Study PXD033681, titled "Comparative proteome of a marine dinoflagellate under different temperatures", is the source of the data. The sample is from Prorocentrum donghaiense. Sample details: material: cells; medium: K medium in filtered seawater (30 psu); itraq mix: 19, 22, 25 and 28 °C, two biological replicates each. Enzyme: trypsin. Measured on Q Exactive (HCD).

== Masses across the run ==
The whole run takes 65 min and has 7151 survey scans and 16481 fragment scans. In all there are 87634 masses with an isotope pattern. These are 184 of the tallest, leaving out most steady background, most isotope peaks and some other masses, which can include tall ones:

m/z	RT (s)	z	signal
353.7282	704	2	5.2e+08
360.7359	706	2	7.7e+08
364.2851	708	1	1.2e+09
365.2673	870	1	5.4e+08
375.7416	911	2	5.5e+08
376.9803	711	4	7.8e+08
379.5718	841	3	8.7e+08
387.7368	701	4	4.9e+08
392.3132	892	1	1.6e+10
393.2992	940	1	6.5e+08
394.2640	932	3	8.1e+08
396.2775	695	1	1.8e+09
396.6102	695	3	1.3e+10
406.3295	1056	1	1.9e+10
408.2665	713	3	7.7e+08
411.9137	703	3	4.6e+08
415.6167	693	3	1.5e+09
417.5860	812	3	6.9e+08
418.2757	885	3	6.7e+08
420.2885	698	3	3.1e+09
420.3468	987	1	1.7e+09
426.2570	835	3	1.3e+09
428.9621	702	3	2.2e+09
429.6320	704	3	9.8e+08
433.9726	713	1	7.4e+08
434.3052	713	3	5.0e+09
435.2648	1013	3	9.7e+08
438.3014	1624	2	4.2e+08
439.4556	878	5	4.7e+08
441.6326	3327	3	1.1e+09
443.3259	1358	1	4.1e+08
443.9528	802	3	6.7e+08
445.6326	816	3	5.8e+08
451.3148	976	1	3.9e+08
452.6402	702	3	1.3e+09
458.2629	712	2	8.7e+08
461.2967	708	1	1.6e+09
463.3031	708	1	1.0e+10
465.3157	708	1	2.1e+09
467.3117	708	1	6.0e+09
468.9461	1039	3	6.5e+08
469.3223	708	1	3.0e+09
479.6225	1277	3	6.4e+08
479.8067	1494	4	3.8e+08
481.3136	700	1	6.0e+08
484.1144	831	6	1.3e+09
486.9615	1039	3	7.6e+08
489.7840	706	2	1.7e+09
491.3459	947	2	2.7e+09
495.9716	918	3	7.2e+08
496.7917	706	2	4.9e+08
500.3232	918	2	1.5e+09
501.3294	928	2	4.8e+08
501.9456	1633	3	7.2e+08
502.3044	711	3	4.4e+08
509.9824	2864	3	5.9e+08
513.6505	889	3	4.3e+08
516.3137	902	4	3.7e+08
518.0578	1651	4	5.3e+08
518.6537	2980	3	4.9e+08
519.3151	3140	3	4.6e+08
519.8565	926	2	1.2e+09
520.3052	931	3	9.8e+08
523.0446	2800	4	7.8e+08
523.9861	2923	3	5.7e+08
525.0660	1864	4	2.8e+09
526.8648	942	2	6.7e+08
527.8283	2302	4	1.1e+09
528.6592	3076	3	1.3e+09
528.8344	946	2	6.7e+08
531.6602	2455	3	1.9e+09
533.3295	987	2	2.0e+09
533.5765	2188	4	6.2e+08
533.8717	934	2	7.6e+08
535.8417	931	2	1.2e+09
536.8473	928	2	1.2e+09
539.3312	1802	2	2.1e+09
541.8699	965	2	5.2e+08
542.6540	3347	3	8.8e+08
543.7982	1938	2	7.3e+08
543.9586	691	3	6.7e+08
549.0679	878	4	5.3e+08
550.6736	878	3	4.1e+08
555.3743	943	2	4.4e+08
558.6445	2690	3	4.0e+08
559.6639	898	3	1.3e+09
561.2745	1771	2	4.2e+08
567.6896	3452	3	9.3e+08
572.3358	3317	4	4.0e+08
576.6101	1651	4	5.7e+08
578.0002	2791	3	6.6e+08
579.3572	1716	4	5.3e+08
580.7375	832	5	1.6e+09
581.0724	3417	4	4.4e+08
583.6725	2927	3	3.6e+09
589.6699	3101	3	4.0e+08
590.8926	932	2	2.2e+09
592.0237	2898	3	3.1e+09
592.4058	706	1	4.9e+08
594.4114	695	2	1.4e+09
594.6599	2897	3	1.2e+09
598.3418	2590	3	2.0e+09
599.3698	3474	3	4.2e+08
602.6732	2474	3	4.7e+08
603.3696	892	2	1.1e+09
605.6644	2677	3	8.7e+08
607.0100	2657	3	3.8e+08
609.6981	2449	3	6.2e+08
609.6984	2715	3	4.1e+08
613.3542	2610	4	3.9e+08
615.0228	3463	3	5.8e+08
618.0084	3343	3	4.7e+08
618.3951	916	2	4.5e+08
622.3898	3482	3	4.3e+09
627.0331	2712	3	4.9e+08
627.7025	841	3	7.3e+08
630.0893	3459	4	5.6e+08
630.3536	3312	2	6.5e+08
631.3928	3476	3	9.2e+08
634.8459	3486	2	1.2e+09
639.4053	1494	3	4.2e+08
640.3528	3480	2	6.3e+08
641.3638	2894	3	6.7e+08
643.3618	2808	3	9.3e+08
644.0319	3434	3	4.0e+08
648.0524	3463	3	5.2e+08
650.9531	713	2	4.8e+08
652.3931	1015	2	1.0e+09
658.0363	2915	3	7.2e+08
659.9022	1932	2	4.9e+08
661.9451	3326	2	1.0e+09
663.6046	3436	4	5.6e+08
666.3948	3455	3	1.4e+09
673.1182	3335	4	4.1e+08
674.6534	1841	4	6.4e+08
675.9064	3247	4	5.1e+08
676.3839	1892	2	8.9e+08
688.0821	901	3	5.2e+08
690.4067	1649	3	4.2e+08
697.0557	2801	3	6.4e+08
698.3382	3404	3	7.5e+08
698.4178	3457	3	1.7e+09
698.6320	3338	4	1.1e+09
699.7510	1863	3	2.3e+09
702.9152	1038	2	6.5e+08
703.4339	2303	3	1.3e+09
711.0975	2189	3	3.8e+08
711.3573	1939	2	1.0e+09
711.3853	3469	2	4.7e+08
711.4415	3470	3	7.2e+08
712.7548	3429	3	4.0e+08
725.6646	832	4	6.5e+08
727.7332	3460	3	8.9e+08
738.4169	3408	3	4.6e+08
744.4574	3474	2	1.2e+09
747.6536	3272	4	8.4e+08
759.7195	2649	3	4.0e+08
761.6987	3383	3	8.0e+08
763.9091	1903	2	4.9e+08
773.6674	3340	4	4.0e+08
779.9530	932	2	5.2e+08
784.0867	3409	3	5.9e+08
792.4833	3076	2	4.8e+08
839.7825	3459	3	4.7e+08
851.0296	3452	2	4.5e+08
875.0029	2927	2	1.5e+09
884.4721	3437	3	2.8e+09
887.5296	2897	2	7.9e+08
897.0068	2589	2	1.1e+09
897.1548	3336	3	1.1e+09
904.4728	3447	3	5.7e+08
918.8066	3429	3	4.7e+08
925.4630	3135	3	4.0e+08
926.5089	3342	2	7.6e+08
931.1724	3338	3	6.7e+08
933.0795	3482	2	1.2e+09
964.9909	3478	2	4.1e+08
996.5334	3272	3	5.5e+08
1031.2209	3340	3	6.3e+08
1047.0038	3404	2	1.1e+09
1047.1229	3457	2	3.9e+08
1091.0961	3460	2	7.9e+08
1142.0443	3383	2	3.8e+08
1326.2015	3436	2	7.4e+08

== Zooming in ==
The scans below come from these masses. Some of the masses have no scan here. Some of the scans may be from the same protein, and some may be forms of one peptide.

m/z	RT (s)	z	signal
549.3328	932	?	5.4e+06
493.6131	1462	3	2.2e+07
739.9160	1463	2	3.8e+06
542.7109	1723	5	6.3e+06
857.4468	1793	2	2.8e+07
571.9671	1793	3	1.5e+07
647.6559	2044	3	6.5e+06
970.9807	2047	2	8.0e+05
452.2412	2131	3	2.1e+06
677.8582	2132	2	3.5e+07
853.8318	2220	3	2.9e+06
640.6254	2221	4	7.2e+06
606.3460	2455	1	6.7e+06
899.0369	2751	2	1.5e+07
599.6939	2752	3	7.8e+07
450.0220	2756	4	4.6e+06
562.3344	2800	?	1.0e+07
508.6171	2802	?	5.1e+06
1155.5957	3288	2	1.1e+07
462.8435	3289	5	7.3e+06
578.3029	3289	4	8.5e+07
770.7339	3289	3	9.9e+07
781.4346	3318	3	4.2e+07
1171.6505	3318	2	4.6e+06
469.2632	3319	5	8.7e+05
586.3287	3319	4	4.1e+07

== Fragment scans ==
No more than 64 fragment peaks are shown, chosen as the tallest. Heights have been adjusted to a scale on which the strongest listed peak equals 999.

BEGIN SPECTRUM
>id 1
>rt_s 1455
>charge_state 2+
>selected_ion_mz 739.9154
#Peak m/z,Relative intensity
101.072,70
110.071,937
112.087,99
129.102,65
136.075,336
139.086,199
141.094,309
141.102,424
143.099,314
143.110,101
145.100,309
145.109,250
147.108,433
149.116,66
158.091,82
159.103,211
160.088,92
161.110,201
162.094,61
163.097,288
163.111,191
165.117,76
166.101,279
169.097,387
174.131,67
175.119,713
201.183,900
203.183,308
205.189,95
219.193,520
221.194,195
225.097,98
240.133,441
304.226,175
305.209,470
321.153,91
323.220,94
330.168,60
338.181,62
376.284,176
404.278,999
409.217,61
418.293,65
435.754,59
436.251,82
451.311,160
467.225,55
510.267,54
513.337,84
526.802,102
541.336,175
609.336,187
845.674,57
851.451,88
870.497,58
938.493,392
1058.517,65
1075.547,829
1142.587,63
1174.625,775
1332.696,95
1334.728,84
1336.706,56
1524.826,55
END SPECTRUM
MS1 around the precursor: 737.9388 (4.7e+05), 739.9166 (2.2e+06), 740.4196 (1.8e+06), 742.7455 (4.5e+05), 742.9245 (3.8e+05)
Proposed sequence: [+304.2054]-VHSLEVTAYR
Confidence in the match: confident, 99%
Protein: Band 7 domain-containing protein (PCOR1329_LOCUS46994, A0ABN9UBD4, Prorocentrum cordatum)
Fragment matches:
mz,ion
110.071,H immonium
112.087,R-NH3 immonium
136.075,Y immonium
158.091,y1-NH3
175.119,y1
321.153,y2-NH3
338.181,y2
376.284,a1
404.278,b1
409.217,y3
435.754,b5++
467.225,internal HSLE
510.267,y4
513.337,a2
526.802,b7-H2O++
541.336,b2
609.336,y5
851.451,y7
870.497,b5
938.493,y8
1058.517,y9-NH3
1075.547,y9

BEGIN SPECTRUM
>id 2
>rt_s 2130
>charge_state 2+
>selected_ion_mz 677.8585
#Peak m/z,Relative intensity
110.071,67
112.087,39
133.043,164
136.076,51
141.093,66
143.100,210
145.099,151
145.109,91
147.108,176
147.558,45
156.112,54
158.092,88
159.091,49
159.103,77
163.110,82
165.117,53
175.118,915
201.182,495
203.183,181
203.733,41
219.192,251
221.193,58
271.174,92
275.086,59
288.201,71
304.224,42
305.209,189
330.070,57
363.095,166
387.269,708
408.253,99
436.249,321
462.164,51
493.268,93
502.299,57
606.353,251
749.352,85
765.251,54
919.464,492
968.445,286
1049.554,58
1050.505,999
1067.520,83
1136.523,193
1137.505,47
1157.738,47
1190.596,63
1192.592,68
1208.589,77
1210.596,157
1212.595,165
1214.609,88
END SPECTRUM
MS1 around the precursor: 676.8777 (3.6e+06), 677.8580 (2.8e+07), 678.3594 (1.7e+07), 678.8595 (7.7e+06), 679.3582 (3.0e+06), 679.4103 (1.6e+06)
Proposed sequence: [+304.2054]-MGLC[+57.0215]SDVLR
Confidence in the match: confident, 99%
Protein: a variant or close relative of Glycerol-3-phosphate dehydrogenase [NAD(+)] (PCOR1329_LOCUS10447, A0ABN9QEL8, Prorocentrum cordatum)
Fragment matches:
mz,ion
112.087,R-NH3 immonium
133.043,C(cam) immonium
158.092,y1-NH3
175.118,y1
271.174,y2-NH3
288.201,y2
305.209,intact tag
363.095,internal C[+57.0215]SD
387.269,y3
408.253,a1
436.249,b1
462.164,internal C[+57.0215]SDV
493.268,b2
502.299,y4
606.353,b3
749.352,y6
919.464,y8
968.445,b6
1067.520,b7

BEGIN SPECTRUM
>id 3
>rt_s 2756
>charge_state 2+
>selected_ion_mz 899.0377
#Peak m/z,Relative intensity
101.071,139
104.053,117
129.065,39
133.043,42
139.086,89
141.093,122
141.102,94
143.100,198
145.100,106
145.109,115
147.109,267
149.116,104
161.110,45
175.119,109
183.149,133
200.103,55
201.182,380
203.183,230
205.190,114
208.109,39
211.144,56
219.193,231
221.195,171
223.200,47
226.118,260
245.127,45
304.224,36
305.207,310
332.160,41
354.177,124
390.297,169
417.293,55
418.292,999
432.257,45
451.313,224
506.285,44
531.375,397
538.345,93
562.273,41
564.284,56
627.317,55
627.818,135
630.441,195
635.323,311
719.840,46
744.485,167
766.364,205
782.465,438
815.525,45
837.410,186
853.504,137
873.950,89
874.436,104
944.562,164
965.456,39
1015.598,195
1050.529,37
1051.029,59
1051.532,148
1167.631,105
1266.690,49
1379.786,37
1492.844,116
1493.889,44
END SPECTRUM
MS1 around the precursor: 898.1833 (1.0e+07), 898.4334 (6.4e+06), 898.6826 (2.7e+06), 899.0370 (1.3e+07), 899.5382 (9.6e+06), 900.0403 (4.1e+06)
Proposed sequence: [+304.2054]-ILVNAEAPFSK[+304.2054]
Confidence in the match: confident, 99%
Protein: Large ribosomal subunit protein eL22 (PCOR1329_LOCUS67024, A0ABN9WJR8, Prorocentrum cordatum)
Fragment matches:
mz,ion
305.207,intact tag
332.160,internal PFS
390.297,a1
418.292,b1
451.313,y1
531.375,b2
538.345,y2
630.441,b3
744.485,b4
782.465,y4
815.525,b5
853.504,y5
944.562,b6
1015.598,b7
1167.631,y8
1266.690,y9
1379.786,y10

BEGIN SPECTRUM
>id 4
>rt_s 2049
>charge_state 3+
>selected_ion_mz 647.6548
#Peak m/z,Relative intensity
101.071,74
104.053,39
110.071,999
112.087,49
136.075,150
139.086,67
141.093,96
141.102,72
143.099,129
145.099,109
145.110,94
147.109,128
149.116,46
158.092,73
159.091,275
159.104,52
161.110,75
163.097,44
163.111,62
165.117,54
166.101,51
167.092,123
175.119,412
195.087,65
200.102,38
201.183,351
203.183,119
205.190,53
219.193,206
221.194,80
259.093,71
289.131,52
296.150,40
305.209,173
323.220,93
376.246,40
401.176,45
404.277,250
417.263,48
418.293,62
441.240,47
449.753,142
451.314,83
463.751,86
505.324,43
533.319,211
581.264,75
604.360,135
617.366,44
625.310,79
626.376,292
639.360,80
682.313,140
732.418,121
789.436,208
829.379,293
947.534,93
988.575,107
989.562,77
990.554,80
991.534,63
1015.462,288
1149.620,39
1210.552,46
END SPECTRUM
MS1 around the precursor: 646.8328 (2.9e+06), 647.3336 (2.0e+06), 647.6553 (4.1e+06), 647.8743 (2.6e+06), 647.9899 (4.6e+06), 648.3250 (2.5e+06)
Proposed sequence: [+304.2054]-VEAQGHWFTYNER
Confidence in the match: confident, 99%
Protein: Proteasome alpha-type subunits domain-containing protein (PCOR1329_LOCUS19289, A0ABN9RCJ1, Prorocentrum cordatum)
Fragment matches:
mz,ion
101.071,Q immonium
110.071,H immonium
112.087,R-NH3 immonium
136.075,Y immonium
158.092,y1-NH3
159.091,W immonium
167.092,internal GH-CO
175.119,y1
195.087,internal GH
200.102,internal AQ
305.209,intact tag
401.176,y3-NH3
404.277,b1
463.751,b6++
505.324,a2
533.319,b2
581.264,y4
604.360,b3
682.313,y5
732.418,b4
789.436,b5
829.379,y6
1015.462,y7

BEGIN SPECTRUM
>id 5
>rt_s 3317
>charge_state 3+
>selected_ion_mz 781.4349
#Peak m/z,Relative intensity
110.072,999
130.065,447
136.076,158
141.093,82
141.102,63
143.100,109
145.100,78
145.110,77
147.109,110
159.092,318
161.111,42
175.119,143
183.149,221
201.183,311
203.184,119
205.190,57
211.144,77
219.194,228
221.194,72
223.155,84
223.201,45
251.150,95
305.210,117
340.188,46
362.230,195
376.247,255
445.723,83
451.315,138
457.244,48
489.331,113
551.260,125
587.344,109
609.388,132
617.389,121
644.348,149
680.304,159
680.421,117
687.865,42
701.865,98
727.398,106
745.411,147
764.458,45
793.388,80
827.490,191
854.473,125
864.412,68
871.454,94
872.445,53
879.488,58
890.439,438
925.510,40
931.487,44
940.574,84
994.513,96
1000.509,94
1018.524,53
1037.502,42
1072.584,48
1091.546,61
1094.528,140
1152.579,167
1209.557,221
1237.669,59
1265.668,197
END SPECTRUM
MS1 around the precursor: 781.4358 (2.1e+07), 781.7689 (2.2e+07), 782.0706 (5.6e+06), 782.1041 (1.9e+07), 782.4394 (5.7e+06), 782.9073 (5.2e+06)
Proposed sequence: [+304.2054]-ALQFDDTGLHLFAGTK[+304.2054]
Confidence in the match: confident, 99%
Protein: Uncharacterized protein (PCOR1329_LOCUS8876, A0ABN9Q7Z7, Prorocentrum cordatum)
Fragment matches:
mz,ion
110.072,H immonium
305.210,intact tag
376.247,b1
451.315,y1
489.331,b2
587.344,y8-NH3++
609.388,y3
617.389,b3
680.421,y4
701.865,b10++
764.458,b4
827.490,y5
879.488,b5
940.574,y6
994.513,b6
1152.579,b8
1237.669,a9
1265.668,b9

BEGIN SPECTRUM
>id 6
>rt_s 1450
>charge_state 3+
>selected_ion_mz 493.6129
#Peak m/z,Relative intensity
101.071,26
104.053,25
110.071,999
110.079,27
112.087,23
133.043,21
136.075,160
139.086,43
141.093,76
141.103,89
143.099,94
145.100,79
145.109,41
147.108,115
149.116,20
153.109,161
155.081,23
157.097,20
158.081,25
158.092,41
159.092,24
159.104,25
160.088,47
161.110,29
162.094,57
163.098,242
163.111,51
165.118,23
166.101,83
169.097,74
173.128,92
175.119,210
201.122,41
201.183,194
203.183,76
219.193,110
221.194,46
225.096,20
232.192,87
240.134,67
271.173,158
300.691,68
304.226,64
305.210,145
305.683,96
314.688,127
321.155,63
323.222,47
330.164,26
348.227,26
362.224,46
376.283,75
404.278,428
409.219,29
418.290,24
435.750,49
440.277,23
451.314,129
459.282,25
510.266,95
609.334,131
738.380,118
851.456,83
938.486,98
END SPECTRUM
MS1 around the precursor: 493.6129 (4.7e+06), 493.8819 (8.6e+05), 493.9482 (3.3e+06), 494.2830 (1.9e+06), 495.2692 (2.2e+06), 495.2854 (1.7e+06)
Same neutral mass as scan 1, in a different charge state and at about the same time. Recurring here: that scan's b1, b5++, y1, y3, y4, y5, y7 and y8.
Proposed sequence: [+304.2054]-VHSLEVTAYR
Confidence in the match: confident, 99%
Protein: Band 7 domain-containing protein (PCOR1329_LOCUS46994, A0ABN9UBD4, Prorocentrum cordatum)
Fragment matches:
mz,ion
110.071,H immonium
112.087,R-NH3 immonium
136.075,Y immonium
158.092,y1-NH3
173.128,internal SL-CO
175.119,y1
201.122,internal SL
225.096,internal HS
271.173,b2++
305.210,intact tag
305.683,b3-H2O++
314.688,b3++
321.155,y2-NH3
330.164,internal SLE
362.224,b4-H2O++
376.283,a1
404.278,b1
409.219,y3
435.750,b5++
510.266,y4
609.334,y5
738.380,y6
851.456,y7
938.486,y8

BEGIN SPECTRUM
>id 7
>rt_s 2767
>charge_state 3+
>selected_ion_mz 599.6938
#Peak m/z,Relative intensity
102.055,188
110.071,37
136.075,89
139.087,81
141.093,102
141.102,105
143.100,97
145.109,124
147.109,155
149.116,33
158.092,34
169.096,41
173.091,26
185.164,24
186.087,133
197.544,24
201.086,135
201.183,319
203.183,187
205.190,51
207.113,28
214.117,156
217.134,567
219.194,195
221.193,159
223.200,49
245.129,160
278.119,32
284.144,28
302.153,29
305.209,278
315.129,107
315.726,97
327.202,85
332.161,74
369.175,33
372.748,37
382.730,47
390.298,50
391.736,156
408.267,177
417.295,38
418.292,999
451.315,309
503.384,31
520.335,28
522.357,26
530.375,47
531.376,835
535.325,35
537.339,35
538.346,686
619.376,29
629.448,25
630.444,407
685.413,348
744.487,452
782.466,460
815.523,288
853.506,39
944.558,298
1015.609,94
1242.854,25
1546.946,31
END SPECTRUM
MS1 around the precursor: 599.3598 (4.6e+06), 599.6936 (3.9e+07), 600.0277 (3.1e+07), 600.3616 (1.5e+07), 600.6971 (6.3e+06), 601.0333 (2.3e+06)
The same neutral mass as scan 3, at another charge and at about the same time. Recurring here: scan 3's b4, b5, b6, b7, y1, y2, y4 and y5.
Proposed sequence: [+304.2054]-ILVNAEAPFSK[+304.2054]
Confidence in the match: confident, 99%
Protein: Large ribosomal subunit protein eL22 (PCOR1329_LOCUS67024, A0ABN9WJR8, Prorocentrum cordatum)
Fragment matches:
mz,ion
102.055,E immonium
141.102,internal AP-CO
158.092,internal NA-CO
169.096,internal AP
173.091,internal AE-CO
186.087,internal NA
201.086,internal AE
214.117,internal VN
217.134,internal PF-CO
245.129,internal PF
305.209,intact tag
315.129,internal NAE
327.202,internal LVN
369.175,internal AEAP
382.730,y4-H2O++
390.298,a1
391.736,y4++
418.292,b1
451.315,y1
503.384,a2
520.335,y2-H2O
531.376,b2
538.346,y2
630.444,b3
685.413,y3
744.487,b4
782.466,y4
815.523,b5
853.506,y5
944.558,b6
1015.609,b7

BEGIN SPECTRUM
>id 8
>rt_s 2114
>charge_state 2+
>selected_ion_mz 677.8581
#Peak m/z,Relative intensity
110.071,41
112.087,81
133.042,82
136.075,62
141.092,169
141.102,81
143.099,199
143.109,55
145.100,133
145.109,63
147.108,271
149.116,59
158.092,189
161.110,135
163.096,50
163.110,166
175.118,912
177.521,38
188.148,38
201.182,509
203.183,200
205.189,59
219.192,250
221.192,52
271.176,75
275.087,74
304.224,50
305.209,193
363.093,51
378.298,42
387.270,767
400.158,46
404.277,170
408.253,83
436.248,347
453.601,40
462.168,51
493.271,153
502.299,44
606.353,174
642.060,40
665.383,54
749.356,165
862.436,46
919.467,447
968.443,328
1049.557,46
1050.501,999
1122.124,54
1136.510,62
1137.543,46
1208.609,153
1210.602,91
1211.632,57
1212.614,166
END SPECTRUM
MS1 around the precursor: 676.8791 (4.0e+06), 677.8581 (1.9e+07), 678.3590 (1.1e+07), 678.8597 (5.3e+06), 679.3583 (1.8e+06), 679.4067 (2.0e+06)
The same precursor as scan 2 and at about the same time. The peaks in common include that scan's b2, b3, b6, y1, y3, y4, y6 and y8.
Proposed sequence: [+304.2054]-MGLC[+57.0215]SDVLR
Confidence in the match: confident, 99%
Protein: a variant or close relative of Glycerol-3-phosphate dehydrogenase [NAD(+)] (PCOR1329_LOCUS10447, A0ABN9QEL8, Prorocentrum cordatum)
Fragment matches:
mz,ion
112.087,R-NH3 immonium
133.042,C(cam) immonium
158.092,y1-NH3
175.118,y1
271.176,y2-NH3
305.209,intact tag
363.093,internal C[+57.0215]SD
387.270,y3
408.253,a1
436.248,b1
493.271,b2
502.299,y4
606.353,b3
749.356,y6
862.436,y7
919.467,y8
968.443,b6

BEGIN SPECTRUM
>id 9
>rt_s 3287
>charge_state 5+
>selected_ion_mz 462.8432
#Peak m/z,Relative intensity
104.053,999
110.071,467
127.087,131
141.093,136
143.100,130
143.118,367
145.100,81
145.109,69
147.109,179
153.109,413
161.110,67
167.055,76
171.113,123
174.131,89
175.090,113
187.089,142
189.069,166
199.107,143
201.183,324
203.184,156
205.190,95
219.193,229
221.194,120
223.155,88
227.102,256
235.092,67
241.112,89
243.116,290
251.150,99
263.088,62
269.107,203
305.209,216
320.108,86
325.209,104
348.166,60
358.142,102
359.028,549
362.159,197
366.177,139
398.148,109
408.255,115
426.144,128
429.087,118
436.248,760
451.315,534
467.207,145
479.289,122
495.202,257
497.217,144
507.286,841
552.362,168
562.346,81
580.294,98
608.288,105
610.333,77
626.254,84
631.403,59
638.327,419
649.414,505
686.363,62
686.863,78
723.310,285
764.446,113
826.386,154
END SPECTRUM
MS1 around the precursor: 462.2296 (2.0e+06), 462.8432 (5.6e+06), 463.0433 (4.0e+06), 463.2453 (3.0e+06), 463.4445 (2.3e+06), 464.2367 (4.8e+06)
Proposed sequence: [+304.2054]-MAMMGIPEMHIDPTK[+304.2054]
Confidence in the match: confident, 99%
Protein: Uncharacterized protein (PCOR1329_LOCUS66407, A0ABN9WDQ6, Prorocentrum cordatum)
Fragment matches:
mz,ion
104.053,M immonium
110.071,H immonium
143.118,internal GI-CO
171.113,internal GI
189.069,internal MG
199.107,internal PT
223.155,internal HI-CO
227.102,internal PE
235.092,internal MM-CO
241.112,internal MH-CO
251.150,internal HI
263.088,internal MM
269.107,internal MH
305.209,intact tag
320.108,internal MMG
325.209,y3++
358.142,internal PEM
366.177,internal HID
398.148,internal EMH
408.255,a1
436.248,b1
451.315,y1
479.289,a2
495.202,internal PEMH
497.217,internal MHID
507.286,b2
552.362,y2
610.333,a3
631.403,y3-H2O
638.327,b3
649.414,y3
686.363,y9++
686.863,y9++ iso1
723.310,internal PEMHID
764.446,y4
826.386,b5

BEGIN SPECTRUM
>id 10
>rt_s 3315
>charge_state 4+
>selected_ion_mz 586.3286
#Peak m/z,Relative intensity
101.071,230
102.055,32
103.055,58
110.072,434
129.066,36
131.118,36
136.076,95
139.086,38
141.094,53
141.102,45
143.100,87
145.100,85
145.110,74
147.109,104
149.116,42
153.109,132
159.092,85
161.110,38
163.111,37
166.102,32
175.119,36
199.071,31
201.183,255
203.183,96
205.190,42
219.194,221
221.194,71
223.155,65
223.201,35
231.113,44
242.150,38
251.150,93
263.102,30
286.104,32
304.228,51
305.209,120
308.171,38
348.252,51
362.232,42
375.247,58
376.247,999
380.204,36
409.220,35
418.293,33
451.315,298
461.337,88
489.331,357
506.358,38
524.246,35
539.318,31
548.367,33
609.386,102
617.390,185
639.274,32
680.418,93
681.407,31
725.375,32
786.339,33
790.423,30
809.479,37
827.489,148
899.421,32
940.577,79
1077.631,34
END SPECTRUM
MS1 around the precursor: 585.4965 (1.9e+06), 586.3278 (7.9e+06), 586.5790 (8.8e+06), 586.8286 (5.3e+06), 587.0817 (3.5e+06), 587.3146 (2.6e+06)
The same neutral mass as scan 5, at another charge and at about the same time. Shared peaks include scan 5's b1, b2, b3, y1, y3, y4, y5 and y6.
Proposed sequence: [+304.2054]-ALQFDDTGLHLFAGTK[+304.2054]
Confidence in the match: confident, 99%
Protein: Uncharacterized protein (PCOR1329_LOCUS8876, A0ABN9Q7Z7, Prorocentrum cordatum)
Fragment matches:
mz,ion
101.071,Q immonium
110.072,H immonium
129.066,internal AG
223.155,internal LH-CO
242.150,internal LQ
251.150,internal LH
263.102,internal FD
305.209,intact tag
308.171,internal GLH
348.252,a1
376.247,b1
409.220,internal TGLH
451.315,y1
461.337,a2
489.331,b2
539.318,y7++
609.386,y3
617.390,b3
680.418,y4
809.479,y5-H2O
827.489,y5
940.577,y6
1077.631,y7

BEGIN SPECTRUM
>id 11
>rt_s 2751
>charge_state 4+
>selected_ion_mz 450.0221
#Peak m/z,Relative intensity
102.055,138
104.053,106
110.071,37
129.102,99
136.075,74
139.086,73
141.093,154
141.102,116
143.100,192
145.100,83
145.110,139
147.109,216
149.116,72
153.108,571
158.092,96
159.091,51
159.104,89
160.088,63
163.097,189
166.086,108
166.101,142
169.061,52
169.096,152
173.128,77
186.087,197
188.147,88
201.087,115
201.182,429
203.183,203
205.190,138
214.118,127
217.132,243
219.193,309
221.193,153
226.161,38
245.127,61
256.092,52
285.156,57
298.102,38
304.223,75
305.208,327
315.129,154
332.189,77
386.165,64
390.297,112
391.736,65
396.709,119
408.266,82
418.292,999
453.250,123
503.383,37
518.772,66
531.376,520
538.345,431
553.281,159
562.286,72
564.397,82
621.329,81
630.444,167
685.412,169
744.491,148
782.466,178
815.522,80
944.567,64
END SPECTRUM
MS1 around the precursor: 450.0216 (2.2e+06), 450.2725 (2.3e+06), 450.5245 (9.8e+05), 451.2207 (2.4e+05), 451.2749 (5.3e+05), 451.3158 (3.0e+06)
The same neutral mass as scan 7, in a different charge state and at about the same time. Shared peaks include scan 7's b3, b4, b5, b6, y2, y3, y4 and y4++.
Proposed sequence: [+304.2054]-ILVNAEAPFSK[+304.2054]
Confidence in the match: confident, 99%
Protein: Large ribosomal subunit protein eL22 (PCOR1329_LOCUS67024, A0ABN9WJR8, Prorocentrum cordatum)
Fragment matches:
mz,ion
102.055,E immonium
226.161,y1++
305.208,intact tag
315.129,internal NAE
386.165,internal NAEA
390.297,a1
391.736,y4++
418.292,b1
503.383,a2
531.376,b2
538.345,y2
630.444,b3
685.412,y3
744.491,b4
782.466,y4
815.522,b5
944.567,b6

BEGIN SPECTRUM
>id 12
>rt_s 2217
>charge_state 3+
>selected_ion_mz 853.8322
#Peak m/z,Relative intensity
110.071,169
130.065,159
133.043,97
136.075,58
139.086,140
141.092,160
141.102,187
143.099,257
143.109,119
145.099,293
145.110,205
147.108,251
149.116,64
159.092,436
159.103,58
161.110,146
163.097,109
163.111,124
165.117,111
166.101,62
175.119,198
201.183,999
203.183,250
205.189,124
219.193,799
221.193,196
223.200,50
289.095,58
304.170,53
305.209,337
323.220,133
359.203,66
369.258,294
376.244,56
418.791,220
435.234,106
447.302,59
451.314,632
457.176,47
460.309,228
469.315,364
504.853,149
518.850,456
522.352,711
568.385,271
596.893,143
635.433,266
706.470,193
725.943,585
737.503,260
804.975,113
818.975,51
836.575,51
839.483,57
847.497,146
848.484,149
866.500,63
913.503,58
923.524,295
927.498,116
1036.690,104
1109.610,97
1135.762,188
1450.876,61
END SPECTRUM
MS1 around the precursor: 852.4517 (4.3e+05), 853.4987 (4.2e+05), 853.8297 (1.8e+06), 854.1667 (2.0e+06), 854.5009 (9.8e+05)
Proposed sequence: [+304.2054]-K[+304.2054]VTVVGSGNWGC[+57.0215]AIAK[+304.2054]
Confidence in the match: confident, 99%
Protein: Glycerol-3-phosphate dehydrogenase [NAD(+)] (PCOR1329_LOCUS10447, A0ABN9QEL8, Prorocentrum cordatum)
Fragment matches:
mz,ion
133.043,C(cam) immonium
159.092,W immonium
289.095,internal GC[+57.0215]A
305.209,intact tag
369.258,b1++
418.791,b2++
451.314,y1
460.309,b3-H2O++
469.315,b3++
518.850,b4++
522.352,y2
568.385,b5++
596.893,b6++
635.433,y3
706.470,y4
725.943,b9++
737.503,b1
818.975,b10++
836.575,b2
847.497,b11++
866.500,y5
923.524,y6
927.498,b12++
1036.690,b4
1109.610,y7
1135.762,b5
1450.876,b9

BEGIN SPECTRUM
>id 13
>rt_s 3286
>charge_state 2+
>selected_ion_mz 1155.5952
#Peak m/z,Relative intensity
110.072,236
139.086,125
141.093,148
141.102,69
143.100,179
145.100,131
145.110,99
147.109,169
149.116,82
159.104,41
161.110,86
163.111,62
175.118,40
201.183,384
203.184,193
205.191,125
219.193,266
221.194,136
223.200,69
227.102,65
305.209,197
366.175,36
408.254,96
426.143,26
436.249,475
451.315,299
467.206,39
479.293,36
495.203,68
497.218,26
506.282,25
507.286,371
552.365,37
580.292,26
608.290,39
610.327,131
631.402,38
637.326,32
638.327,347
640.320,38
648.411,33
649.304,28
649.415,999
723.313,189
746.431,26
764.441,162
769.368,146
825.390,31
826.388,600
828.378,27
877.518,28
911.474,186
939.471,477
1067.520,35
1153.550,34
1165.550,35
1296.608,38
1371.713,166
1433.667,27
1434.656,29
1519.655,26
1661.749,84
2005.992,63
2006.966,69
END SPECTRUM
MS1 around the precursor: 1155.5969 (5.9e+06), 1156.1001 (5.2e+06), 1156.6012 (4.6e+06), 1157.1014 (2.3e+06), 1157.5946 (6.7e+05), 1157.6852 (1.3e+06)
Same neutral mass as scan 9, in a different charge state and at about the same time. Recurring here: scan 9's b1, b2, b3, b5, y1, y2, y3 and y4.
Proposed sequence: [+304.2054]-MAMMGIPEMHIDPTK[+304.2054]
Confidence in the match: confident, 99%
Protein: Uncharacterized protein (PCOR1329_LOCUS66407, A0ABN9WDQ6, Prorocentrum cordatum)
Fragment matches:
mz,ion
110.072,H immonium
227.102,internal PE
305.209,intact tag
366.175,internal HID
408.254,a1
436.249,b1
451.315,y1
479.293,a2
495.203,internal PEMH
497.218,internal MHID
507.286,b2
552.365,y2
610.327,a3
631.402,y3-H2O
638.327,b3
649.415,y3
723.313,internal PEMHID
746.431,y4-H2O
764.441,y4
769.368,b4
826.388,b5
877.518,y5
911.474,a6
939.471,b6
1296.608,b9
1371.713,y9
1433.667,b10

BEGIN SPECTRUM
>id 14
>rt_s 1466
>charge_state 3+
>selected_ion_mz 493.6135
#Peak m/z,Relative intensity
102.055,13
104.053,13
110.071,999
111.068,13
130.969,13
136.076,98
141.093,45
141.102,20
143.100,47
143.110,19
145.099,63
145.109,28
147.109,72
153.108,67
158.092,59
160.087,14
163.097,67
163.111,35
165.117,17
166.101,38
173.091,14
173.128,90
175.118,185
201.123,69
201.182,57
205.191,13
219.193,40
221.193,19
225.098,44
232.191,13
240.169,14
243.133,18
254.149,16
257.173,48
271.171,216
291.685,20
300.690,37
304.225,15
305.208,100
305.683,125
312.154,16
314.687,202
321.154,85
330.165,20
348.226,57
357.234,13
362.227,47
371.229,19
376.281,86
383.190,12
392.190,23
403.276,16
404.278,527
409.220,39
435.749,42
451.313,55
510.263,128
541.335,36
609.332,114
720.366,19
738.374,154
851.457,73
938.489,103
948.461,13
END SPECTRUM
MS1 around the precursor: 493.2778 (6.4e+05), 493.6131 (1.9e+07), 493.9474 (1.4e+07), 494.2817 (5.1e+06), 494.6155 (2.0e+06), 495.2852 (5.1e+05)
The same precursor as scan 6 and at about the same time. The peaks in common include that scan's b5++, y1, y3, y4, y5, y6, y7 and y8.
Proposed sequence: [+304.2054]-VHSLEVTAYR
Confidence in the match: confident, 99%
Protein: Band 7 domain-containing protein (PCOR1329_LOCUS46994, A0ABN9UBD4, Prorocentrum cordatum)
Fragment matches:
mz,ion
102.055,E immonium
110.071,H immonium
136.076,Y immonium
158.092,y1-NH3
173.091,internal TA
173.128,internal SL-CO
175.118,y1
201.123,internal SL
225.098,internal HS
243.133,internal LE
271.171,b2++
305.208,intact tag
305.683,b3-H2O++
312.154,internal SLE-H2O
314.687,b3++
321.154,y2-NH3
330.165,internal SLE
362.227,b4-H2O++
371.229,b4++
376.281,a1
392.190,y3-NH3
404.278,b1
409.220,y3
435.749,b5++
510.263,y4
541.335,b2
609.332,y5
720.366,y6-H2O
738.374,y6
851.457,y7
938.489,y8

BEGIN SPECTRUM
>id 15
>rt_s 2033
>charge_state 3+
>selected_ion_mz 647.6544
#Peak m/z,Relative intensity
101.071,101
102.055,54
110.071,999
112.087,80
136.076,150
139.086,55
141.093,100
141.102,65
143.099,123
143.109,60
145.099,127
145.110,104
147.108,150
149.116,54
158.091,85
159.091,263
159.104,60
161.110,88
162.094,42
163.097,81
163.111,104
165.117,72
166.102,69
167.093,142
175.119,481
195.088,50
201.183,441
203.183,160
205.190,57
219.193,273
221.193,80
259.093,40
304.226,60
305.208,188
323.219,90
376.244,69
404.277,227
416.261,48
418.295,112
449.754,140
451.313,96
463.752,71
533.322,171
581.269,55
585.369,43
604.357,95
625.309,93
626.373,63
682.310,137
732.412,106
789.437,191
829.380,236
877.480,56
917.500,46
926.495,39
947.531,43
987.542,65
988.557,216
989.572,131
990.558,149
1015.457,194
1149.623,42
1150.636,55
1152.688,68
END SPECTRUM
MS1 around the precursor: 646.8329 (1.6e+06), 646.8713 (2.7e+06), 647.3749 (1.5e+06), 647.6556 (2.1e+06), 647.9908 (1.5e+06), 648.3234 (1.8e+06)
Same precursor as scan 4 and at about the same time. Recurring here: that scan's b4, b5, b6++, y1, y4, y5, y6 and y7.
Proposed sequence: [+304.2054]-VEAQGHWFTYNER
Confidence in the match: confident, 99%
Protein: Proteasome alpha-type subunits domain-containing protein (PCOR1329_LOCUS19289, A0ABN9RCJ1, Prorocentrum cordatum)
Fragment matches:
mz,ion
101.071,Q immonium
102.055,E immonium
110.071,H immonium
112.087,R-NH3 immonium
136.076,Y immonium
158.091,y1-NH3
159.091,W immonium
167.093,internal GH-CO
175.119,y1
195.088,internal GH
305.208,intact tag
404.277,b1
463.752,b6++
533.322,b2
581.269,y4
604.357,b3
682.310,y5
732.412,b4
789.437,b5
829.380,y6
926.495,b6
1015.457,y7

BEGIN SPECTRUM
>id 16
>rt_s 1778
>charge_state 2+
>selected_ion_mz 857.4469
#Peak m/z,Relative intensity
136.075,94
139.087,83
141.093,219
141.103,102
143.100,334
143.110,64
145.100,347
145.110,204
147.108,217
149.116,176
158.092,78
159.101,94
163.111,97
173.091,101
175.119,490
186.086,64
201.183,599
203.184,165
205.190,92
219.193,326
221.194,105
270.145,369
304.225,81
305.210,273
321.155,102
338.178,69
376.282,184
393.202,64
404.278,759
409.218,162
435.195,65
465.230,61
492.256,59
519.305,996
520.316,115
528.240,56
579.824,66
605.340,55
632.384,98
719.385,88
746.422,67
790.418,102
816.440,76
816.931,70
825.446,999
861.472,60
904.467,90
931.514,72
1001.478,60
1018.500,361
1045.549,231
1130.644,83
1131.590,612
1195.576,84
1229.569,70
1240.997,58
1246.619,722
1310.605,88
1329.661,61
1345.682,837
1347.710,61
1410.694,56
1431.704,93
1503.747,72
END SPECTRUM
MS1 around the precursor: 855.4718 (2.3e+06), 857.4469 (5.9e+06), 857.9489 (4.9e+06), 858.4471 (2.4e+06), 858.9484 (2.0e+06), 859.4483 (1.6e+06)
Proposed sequence: [+304.2054]-VDINNANIM[+15.9949]AYR
Confidence in the match: confident, 99%
Protein: Photosystem II 12 kDa extrinsic protein (PCOR1329_LOCUS36418, A0ABN9T7R1, Prorocentrum cordatum)
Fragment matches:
mz,ion
136.075,Y immonium
158.092,y1-NH3
175.119,y1
305.210,intact tag
321.155,y2-NH3
338.178,y2
376.282,a1
404.278,b1
409.218,y3
492.256,y4-CH4SO
519.305,b2
632.384,b3
746.422,b4
790.418,y7-CH4SO
825.446,parent-CH4SO++
931.514,b6
1018.500,y9-CH4SO
1045.549,b7
1195.576,y10
1310.605,y11

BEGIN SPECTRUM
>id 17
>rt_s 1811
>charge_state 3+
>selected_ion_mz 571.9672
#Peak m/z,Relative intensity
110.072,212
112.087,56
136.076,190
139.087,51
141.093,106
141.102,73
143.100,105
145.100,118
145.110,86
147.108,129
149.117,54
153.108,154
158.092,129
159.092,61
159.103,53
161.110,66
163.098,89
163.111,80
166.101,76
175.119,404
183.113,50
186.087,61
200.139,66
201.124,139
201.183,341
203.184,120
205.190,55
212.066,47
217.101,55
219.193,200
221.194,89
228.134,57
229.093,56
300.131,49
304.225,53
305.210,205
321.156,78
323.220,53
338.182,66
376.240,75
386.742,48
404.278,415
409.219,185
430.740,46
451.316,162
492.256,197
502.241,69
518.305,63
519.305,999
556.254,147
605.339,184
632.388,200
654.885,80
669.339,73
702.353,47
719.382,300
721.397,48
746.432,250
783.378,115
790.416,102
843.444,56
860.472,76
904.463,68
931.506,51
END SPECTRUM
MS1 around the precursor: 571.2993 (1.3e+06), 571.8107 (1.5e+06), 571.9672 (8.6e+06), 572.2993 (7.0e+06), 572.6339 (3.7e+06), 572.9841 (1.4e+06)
Same neutral mass as scan 16, at another charge. Recurring here: scan 16's b1, b2, b3, b4, b6, y1, y2 and y3.
Proposed sequence: [+304.2054]-VDINNANIM[+15.9949]AYR
Confidence in the match: confident, 99%
Protein: Photosystem II 12 kDa extrinsic protein (PCOR1329_LOCUS36418, A0ABN9T7R1, Prorocentrum cordatum)
Fragment matches:
mz,ion
112.087,R-NH3 immonium
136.076,Y immonium
158.092,y1-NH3
175.119,y1
186.087,internal NA
200.139,internal IN-CO
228.134,internal IN
229.093,internal NN
300.131,internal NNA
305.210,intact tag
321.156,y2-NH3
338.182,y2
404.278,b1
409.219,y3
492.256,y4-CH4SO
519.305,b2
556.254,y4
605.339,y5-CH4SO
632.388,b3
669.339,y5
719.382,y6-CH4SO
746.432,b4
783.378,y6
790.416,y7-CH4SO
843.444,b5-NH3
860.472,b5
904.463,y8-CH4SO
931.506,b6

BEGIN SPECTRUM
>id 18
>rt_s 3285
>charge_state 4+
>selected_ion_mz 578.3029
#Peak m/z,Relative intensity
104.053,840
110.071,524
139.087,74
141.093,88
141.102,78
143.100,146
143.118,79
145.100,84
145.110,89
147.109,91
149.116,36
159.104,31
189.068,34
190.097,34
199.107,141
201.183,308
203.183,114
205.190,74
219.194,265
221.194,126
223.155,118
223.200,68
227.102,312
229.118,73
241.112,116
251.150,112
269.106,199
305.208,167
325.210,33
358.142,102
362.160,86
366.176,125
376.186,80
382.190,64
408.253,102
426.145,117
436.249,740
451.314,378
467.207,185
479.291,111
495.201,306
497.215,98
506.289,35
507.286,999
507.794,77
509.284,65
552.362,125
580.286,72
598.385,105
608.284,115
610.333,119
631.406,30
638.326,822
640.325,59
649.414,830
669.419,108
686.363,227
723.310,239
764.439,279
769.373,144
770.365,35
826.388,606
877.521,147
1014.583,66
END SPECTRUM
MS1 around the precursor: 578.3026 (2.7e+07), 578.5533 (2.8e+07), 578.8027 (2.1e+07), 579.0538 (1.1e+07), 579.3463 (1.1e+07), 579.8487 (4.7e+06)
Same neutral mass as scan 9, at another charge and at about the same time. The peaks in common include scan 9's b3, b5, y1, y2, y3, y3++, y4 and y9++.
Proposed sequence: [+304.2054]-MAMMGIPEMHIDPTK[+304.2054]
Confidence in the match: confident, 99%
Protein: Uncharacterized protein (PCOR1329_LOCUS66407, A0ABN9WDQ6, Prorocentrum cordatum)
Fragment matches:
mz,ion
104.053,M immonium
110.071,H immonium
189.068,internal MG
199.107,internal PT
223.155,internal HI-CO
227.102,internal PE
229.118,internal ID
241.112,internal MH-CO
251.150,internal HI
269.106,internal MH
305.208,intact tag
325.210,y3++
358.142,internal PEM
366.176,internal HID
382.190,internal MHI
408.253,a1
436.249,b1
451.314,y1
479.291,a2
495.201,internal PEMH
497.215,internal MHID
507.286,b2
507.794,y6++
552.362,y2
608.284,internal PEMHI
610.333,a3
631.406,y3-H2O
638.326,b3
649.414,y3
686.363,y9++
723.310,internal PEMHID
764.439,y4
826.388,b5
877.521,y5
1014.583,y6

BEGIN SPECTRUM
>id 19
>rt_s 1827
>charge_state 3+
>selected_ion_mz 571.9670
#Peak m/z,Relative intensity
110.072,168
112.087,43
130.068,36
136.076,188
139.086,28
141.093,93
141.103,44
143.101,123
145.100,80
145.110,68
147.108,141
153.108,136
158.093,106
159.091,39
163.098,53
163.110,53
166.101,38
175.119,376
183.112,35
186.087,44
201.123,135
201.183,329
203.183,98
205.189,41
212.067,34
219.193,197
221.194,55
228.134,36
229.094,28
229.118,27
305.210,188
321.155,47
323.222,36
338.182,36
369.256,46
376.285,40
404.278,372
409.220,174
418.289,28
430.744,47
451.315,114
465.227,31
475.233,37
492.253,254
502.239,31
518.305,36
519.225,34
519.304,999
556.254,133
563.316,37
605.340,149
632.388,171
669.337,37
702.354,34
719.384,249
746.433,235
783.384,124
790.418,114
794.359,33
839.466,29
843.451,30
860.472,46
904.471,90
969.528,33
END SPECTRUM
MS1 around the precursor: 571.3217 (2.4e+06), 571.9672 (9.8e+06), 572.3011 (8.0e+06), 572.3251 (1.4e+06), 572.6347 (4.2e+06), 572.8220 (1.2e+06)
The same neutral mass as scan 16, in a different charge state. Recurring here: that scan's b1, b2, b3, b4, y1, y2 and y3.
Proposed sequence: [+304.2054]-VDINNANIM[+15.9949]AYR
Confidence in the match: confident, 99%
Protein: Photosystem II 12 kDa extrinsic protein (PCOR1329_LOCUS36418, A0ABN9T7R1, Prorocentrum cordatum)
Fragment matches:
mz,ion
112.087,R-NH3 immonium
136.076,Y immonium
158.093,y1-NH3
175.119,y1
186.087,internal NA
201.123,internal DI-CO
228.134,internal IN
229.094,internal NN
229.118,internal DI
305.210,intact tag
321.155,y2-NH3
338.182,y2
376.285,a1
404.278,b1
409.220,y3
492.253,y4-CH4SO
519.304,b2
556.254,y4
605.340,y5-CH4SO
632.388,b3
669.337,y5
719.384,y6-CH4SO
746.433,b4
783.384,y6
790.418,y7-CH4SO
843.451,b5-NH3
860.472,b5

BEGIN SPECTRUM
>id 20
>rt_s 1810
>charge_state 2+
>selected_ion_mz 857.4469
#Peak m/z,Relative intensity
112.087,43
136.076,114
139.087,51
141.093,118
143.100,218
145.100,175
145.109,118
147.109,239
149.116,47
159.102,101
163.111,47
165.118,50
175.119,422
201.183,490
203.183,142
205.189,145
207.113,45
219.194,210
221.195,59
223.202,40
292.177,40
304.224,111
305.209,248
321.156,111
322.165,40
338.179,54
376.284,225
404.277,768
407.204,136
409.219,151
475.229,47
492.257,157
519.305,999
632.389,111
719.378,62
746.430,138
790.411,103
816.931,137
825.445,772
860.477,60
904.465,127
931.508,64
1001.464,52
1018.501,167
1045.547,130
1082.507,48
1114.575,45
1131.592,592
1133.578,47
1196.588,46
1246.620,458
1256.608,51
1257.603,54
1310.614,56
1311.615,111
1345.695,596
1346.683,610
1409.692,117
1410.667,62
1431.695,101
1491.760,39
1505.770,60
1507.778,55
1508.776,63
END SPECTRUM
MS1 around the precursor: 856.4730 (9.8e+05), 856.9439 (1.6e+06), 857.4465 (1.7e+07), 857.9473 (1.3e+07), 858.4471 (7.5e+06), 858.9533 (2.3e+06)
The same precursor as scan 16. The peaks in common include that scan's b3, b4, b6, b7, y1, y2, y3 and y11.
Proposed sequence: [+304.2054]-VDINNANIM[+15.9949]AYR
Confidence in the match: confident, 99%
Protein: Photosystem II 12 kDa extrinsic protein (PCOR1329_LOCUS36418, A0ABN9T7R1, Prorocentrum cordatum)
Fragment matches:
mz,ion
112.087,R-NH3 immonium
136.076,Y immonium
175.119,y1
305.209,intact tag
321.156,y2-NH3
338.179,y2
376.284,a1
404.277,b1
409.219,y3
492.257,y4-CH4SO
519.305,b2
632.389,b3
719.378,y6-CH4SO
746.430,b4
790.411,y7-CH4SO
825.445,parent-CH4SO++
860.477,b5
904.465,y8-CH4SO
931.508,b6
1018.501,y9-CH4SO
1045.547,b7
1082.507,y9
1310.614,y11

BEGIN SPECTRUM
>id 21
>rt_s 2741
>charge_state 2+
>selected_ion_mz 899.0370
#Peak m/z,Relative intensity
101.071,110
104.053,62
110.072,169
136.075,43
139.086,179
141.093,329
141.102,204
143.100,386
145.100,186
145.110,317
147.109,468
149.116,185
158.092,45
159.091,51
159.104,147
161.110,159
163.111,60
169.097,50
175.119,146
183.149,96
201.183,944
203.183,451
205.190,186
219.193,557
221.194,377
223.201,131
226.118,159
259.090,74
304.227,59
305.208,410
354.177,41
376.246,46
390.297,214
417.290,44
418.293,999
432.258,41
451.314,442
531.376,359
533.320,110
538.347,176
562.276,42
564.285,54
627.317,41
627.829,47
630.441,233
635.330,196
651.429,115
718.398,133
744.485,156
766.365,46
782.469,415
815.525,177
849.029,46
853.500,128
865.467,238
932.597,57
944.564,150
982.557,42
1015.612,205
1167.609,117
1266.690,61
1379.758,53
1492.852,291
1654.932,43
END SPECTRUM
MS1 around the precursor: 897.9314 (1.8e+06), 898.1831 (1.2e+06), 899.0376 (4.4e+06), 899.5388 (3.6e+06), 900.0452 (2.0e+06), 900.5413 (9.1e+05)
Same neutral mass as scan 7, in a different charge state and at about the same time. The peaks in common include that scan's b4, b5, b6, b7, y1, y2, y4 and y5.
Proposed sequence: [+304.2054]-ILVNAEAPFSK[+304.2054]
Confidence in the match: confident, 99%
Protein: Large ribosomal subunit protein eL22 (PCOR1329_LOCUS67024, A0ABN9WJR8, Prorocentrum cordatum)
Fragment matches:
mz,ion
305.208,intact tag
390.297,a1
418.293,b1
451.314,y1
531.376,b2
538.347,y2
630.441,b3
744.485,b4
782.469,y4
815.525,b5
853.500,y5
944.564,b6
982.557,y6
1015.612,b7
1167.609,y8
1266.690,y9
1379.758,y10

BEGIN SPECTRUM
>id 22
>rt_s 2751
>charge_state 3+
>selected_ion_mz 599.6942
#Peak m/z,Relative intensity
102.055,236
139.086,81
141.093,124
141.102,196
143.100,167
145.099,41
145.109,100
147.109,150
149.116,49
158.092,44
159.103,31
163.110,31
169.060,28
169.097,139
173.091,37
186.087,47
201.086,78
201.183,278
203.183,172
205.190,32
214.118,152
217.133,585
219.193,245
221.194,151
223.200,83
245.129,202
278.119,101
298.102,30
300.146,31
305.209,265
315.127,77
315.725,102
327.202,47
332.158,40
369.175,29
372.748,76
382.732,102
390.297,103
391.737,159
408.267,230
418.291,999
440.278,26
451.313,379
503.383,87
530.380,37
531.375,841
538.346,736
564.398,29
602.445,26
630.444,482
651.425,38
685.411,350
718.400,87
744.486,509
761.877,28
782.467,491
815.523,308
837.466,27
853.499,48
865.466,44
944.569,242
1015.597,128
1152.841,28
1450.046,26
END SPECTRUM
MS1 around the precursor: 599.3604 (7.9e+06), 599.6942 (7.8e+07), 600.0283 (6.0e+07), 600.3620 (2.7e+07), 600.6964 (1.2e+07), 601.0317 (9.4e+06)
Same neutral mass as scan 3, in a different charge state and at about the same time. Recurring here: that scan's b4, b5, b6, b7, y1, y2, y4 and y5.
Proposed sequence: [+304.2054]-ILVNAEAPFSK[+304.2054]
Confidence in the match: confident, 99%
Protein: Large ribosomal subunit protein eL22 (PCOR1329_LOCUS67024, A0ABN9WJR8, Prorocentrum cordatum)
Fragment matches:
mz,ion
102.055,E immonium
141.102,internal AP-CO
158.092,internal NA-CO
169.097,internal AP
173.091,internal AE-CO
186.087,internal NA
201.086,internal AE
214.118,internal VN
217.133,internal PF-CO
245.129,internal PF
305.209,intact tag
315.127,internal NAE
327.202,internal LVN
332.158,internal PFS
369.175,internal AEAP
382.732,y4-H2O++
390.297,a1
391.737,y4++
418.291,b1
451.313,y1
503.383,a2
531.375,b2
538.346,y2
602.445,a3
630.444,b3
685.411,y3
744.486,b4
782.467,y4
815.523,b5
853.499,y5
944.569,b6
1015.597,b7

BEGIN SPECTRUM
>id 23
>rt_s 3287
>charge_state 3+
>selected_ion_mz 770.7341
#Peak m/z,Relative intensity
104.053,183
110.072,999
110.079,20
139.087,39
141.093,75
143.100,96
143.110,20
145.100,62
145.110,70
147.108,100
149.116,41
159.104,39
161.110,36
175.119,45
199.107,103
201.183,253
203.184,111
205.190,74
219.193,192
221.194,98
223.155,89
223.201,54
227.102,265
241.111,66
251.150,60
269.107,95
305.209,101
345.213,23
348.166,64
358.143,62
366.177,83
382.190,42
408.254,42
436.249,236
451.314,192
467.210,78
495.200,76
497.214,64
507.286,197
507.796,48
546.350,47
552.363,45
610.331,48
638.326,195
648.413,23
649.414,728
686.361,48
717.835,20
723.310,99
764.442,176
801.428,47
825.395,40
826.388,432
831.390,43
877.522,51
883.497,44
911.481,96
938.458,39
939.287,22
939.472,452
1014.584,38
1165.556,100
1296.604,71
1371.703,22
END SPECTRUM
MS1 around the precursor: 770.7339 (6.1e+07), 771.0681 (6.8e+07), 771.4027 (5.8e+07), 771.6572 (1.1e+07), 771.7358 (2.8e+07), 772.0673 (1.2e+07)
Same neutral mass as scan 9, at another charge and at about the same time. The peaks in common include that scan's b2, b3, b5, y1, y2, y3, y4 and y9++.
Proposed sequence: [+304.2054]-MAMMGIPEMHIDPTK[+304.2054]
Confidence in the match: confident, 99%
Protein: Uncharacterized protein (PCOR1329_LOCUS66407, A0ABN9WDQ6, Prorocentrum cordatum)
Fragment matches:
mz,ion
104.053,M immonium
110.072,H immonium
199.107,internal PT
223.155,internal HI-CO
227.102,internal PE
241.111,internal MH-CO
251.150,internal HI
269.107,internal MH
305.209,intact tag
358.143,internal PEM
366.177,internal HID
382.190,internal MHI
408.254,a1
436.249,b1
451.314,y1
495.200,internal PEMH
497.214,internal MHID
507.286,b2
507.796,y6++
552.363,y2
610.331,a3
638.326,b3
649.414,y3
686.361,y9++
723.310,internal PEMHID
764.442,y4
826.388,b5
831.390,b12++
877.522,y5
911.481,a6
939.472,b6
1014.584,y6
1165.556,b8
1296.604,b9
1371.703,y9

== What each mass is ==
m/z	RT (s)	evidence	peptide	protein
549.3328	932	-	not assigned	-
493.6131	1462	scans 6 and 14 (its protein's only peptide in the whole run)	[+304.2054]-VHSLEVTAYR	Band 7 domain-containing protein (A0ABN9UBD4) (rests on one peptide)
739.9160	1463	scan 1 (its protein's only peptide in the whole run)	[+304.2054]-VHSLEVTAYR	Band 7 domain-containing protein (A0ABN9UBD4) (rests on one peptide)
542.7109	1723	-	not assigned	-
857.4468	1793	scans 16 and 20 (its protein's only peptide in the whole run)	[+304.2054]-VDINNANIM[+15.9949]AYR	Photosystem II 12 kDa extrinsic protein (A0ABN9T7R1) (rests on one peptide)
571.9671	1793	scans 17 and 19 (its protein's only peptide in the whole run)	[+304.2054]-VDINNANIM[+15.9949]AYR	Photosystem II 12 kDa extrinsic protein (A0ABN9T7R1) (rests on one peptide)
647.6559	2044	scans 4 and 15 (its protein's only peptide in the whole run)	[+304.2054]-VEAQGHWFTYNER	Proteasome alpha-type subunits domain-containing protein (A0ABN9RCJ1) (rests on one peptide)
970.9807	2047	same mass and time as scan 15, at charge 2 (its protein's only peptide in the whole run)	[+304.2054]-VEAQGHWFTYNER	Proteasome alpha-type subunits domain-containing protein (A0ABN9RCJ1) (rests on one peptide)
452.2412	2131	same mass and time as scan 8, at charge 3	[+304.2054]-MGLC[+57.0215]SDVLR	a variant or close relative of Glycerol-3-phosphate dehydrogenase [NAD(+)] (A0ABN9QEL8)
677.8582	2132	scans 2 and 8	[+304.2054]-MGLC[+57.0215]SDVLR	a variant or close relative of Glycerol-3-phosphate dehydrogenase [NAD(+)] (A0ABN9QEL8)
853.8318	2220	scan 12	[+304.2054]-K[+304.2054]VTVVGSGNWGC[+57.0215]AIAK[+304.2054]	Glycerol-3-phosphate dehydrogenase [NAD(+)] (A0ABN9QEL8)
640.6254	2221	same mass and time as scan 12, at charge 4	[+304.2054]-K[+304.2054]VTVVGSGNWGC[+57.0215]AIAK[+304.2054]	Glycerol-3-phosphate dehydrogenase [NAD(+)] (A0ABN9QEL8)
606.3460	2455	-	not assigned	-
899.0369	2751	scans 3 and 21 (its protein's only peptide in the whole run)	[+304.2054]-ILVNAEAPFSK[+304.2054]	Large ribosomal subunit protein eL22 (A0ABN9WJR8) (rests on one peptide)
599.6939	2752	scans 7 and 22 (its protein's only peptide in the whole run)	[+304.2054]-ILVNAEAPFSK[+304.2054]	Large ribosomal subunit protein eL22 (A0ABN9WJR8) (rests on one peptide)
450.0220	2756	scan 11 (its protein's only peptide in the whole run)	[+304.2054]-ILVNAEAPFSK[+304.2054]	Large ribosomal subunit protein eL22 (A0ABN9WJR8) (rests on one peptide)
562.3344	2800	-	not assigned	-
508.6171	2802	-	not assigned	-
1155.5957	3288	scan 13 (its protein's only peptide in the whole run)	[+304.2054]-MAMMGIPEMHIDPTK[+304.2054]	Uncharacterized protein (A0ABN9WDQ6) (rests on one peptide)
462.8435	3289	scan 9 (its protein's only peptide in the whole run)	[+304.2054]-MAMMGIPEMHIDPTK[+304.2054]	Uncharacterized protein (A0ABN9WDQ6) (rests on one peptide)
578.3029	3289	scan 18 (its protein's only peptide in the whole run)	[+304.2054]-MAMMGIPEMHIDPTK[+304.2054]	Uncharacterized protein (A0ABN9WDQ6) (rests on one peptide)
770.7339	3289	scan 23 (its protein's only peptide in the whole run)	[+304.2054]-MAMMGIPEMHIDPTK[+304.2054]	Uncharacterized protein (A0ABN9WDQ6) (rests on one peptide)
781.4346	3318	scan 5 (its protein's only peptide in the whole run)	[+304.2054]-ALQFDDTGLHLFAGTK[+304.2054]	Uncharacterized protein (A0ABN9Q7Z7) (rests on one peptide)
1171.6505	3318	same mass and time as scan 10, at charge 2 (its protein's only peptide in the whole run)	[+304.2054]-ALQFDDTGLHLFAGTK[+304.2054]	Uncharacterized protein (A0ABN9Q7Z7) (rests on one peptide)
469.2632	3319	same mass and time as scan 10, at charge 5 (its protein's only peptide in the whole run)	[+304.2054]-ALQFDDTGLHLFAGTK[+304.2054]	Uncharacterized protein (A0ABN9Q7Z7) (rests on one peptide)
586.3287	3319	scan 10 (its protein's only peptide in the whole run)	[+304.2054]-ALQFDDTGLHLFAGTK[+304.2054]	Uncharacterized protein (A0ABN9Q7Z7) (rests on one peptide)

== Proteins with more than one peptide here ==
- Scans 2, 8 and 12: 2 peptides of Glycerol-3-phosphate dehydrogenase [NAD(+)] (PCOR1329_LOCUS10447, A0ABN9QEL8, Prorocentrum cordatum) or of its close relatives.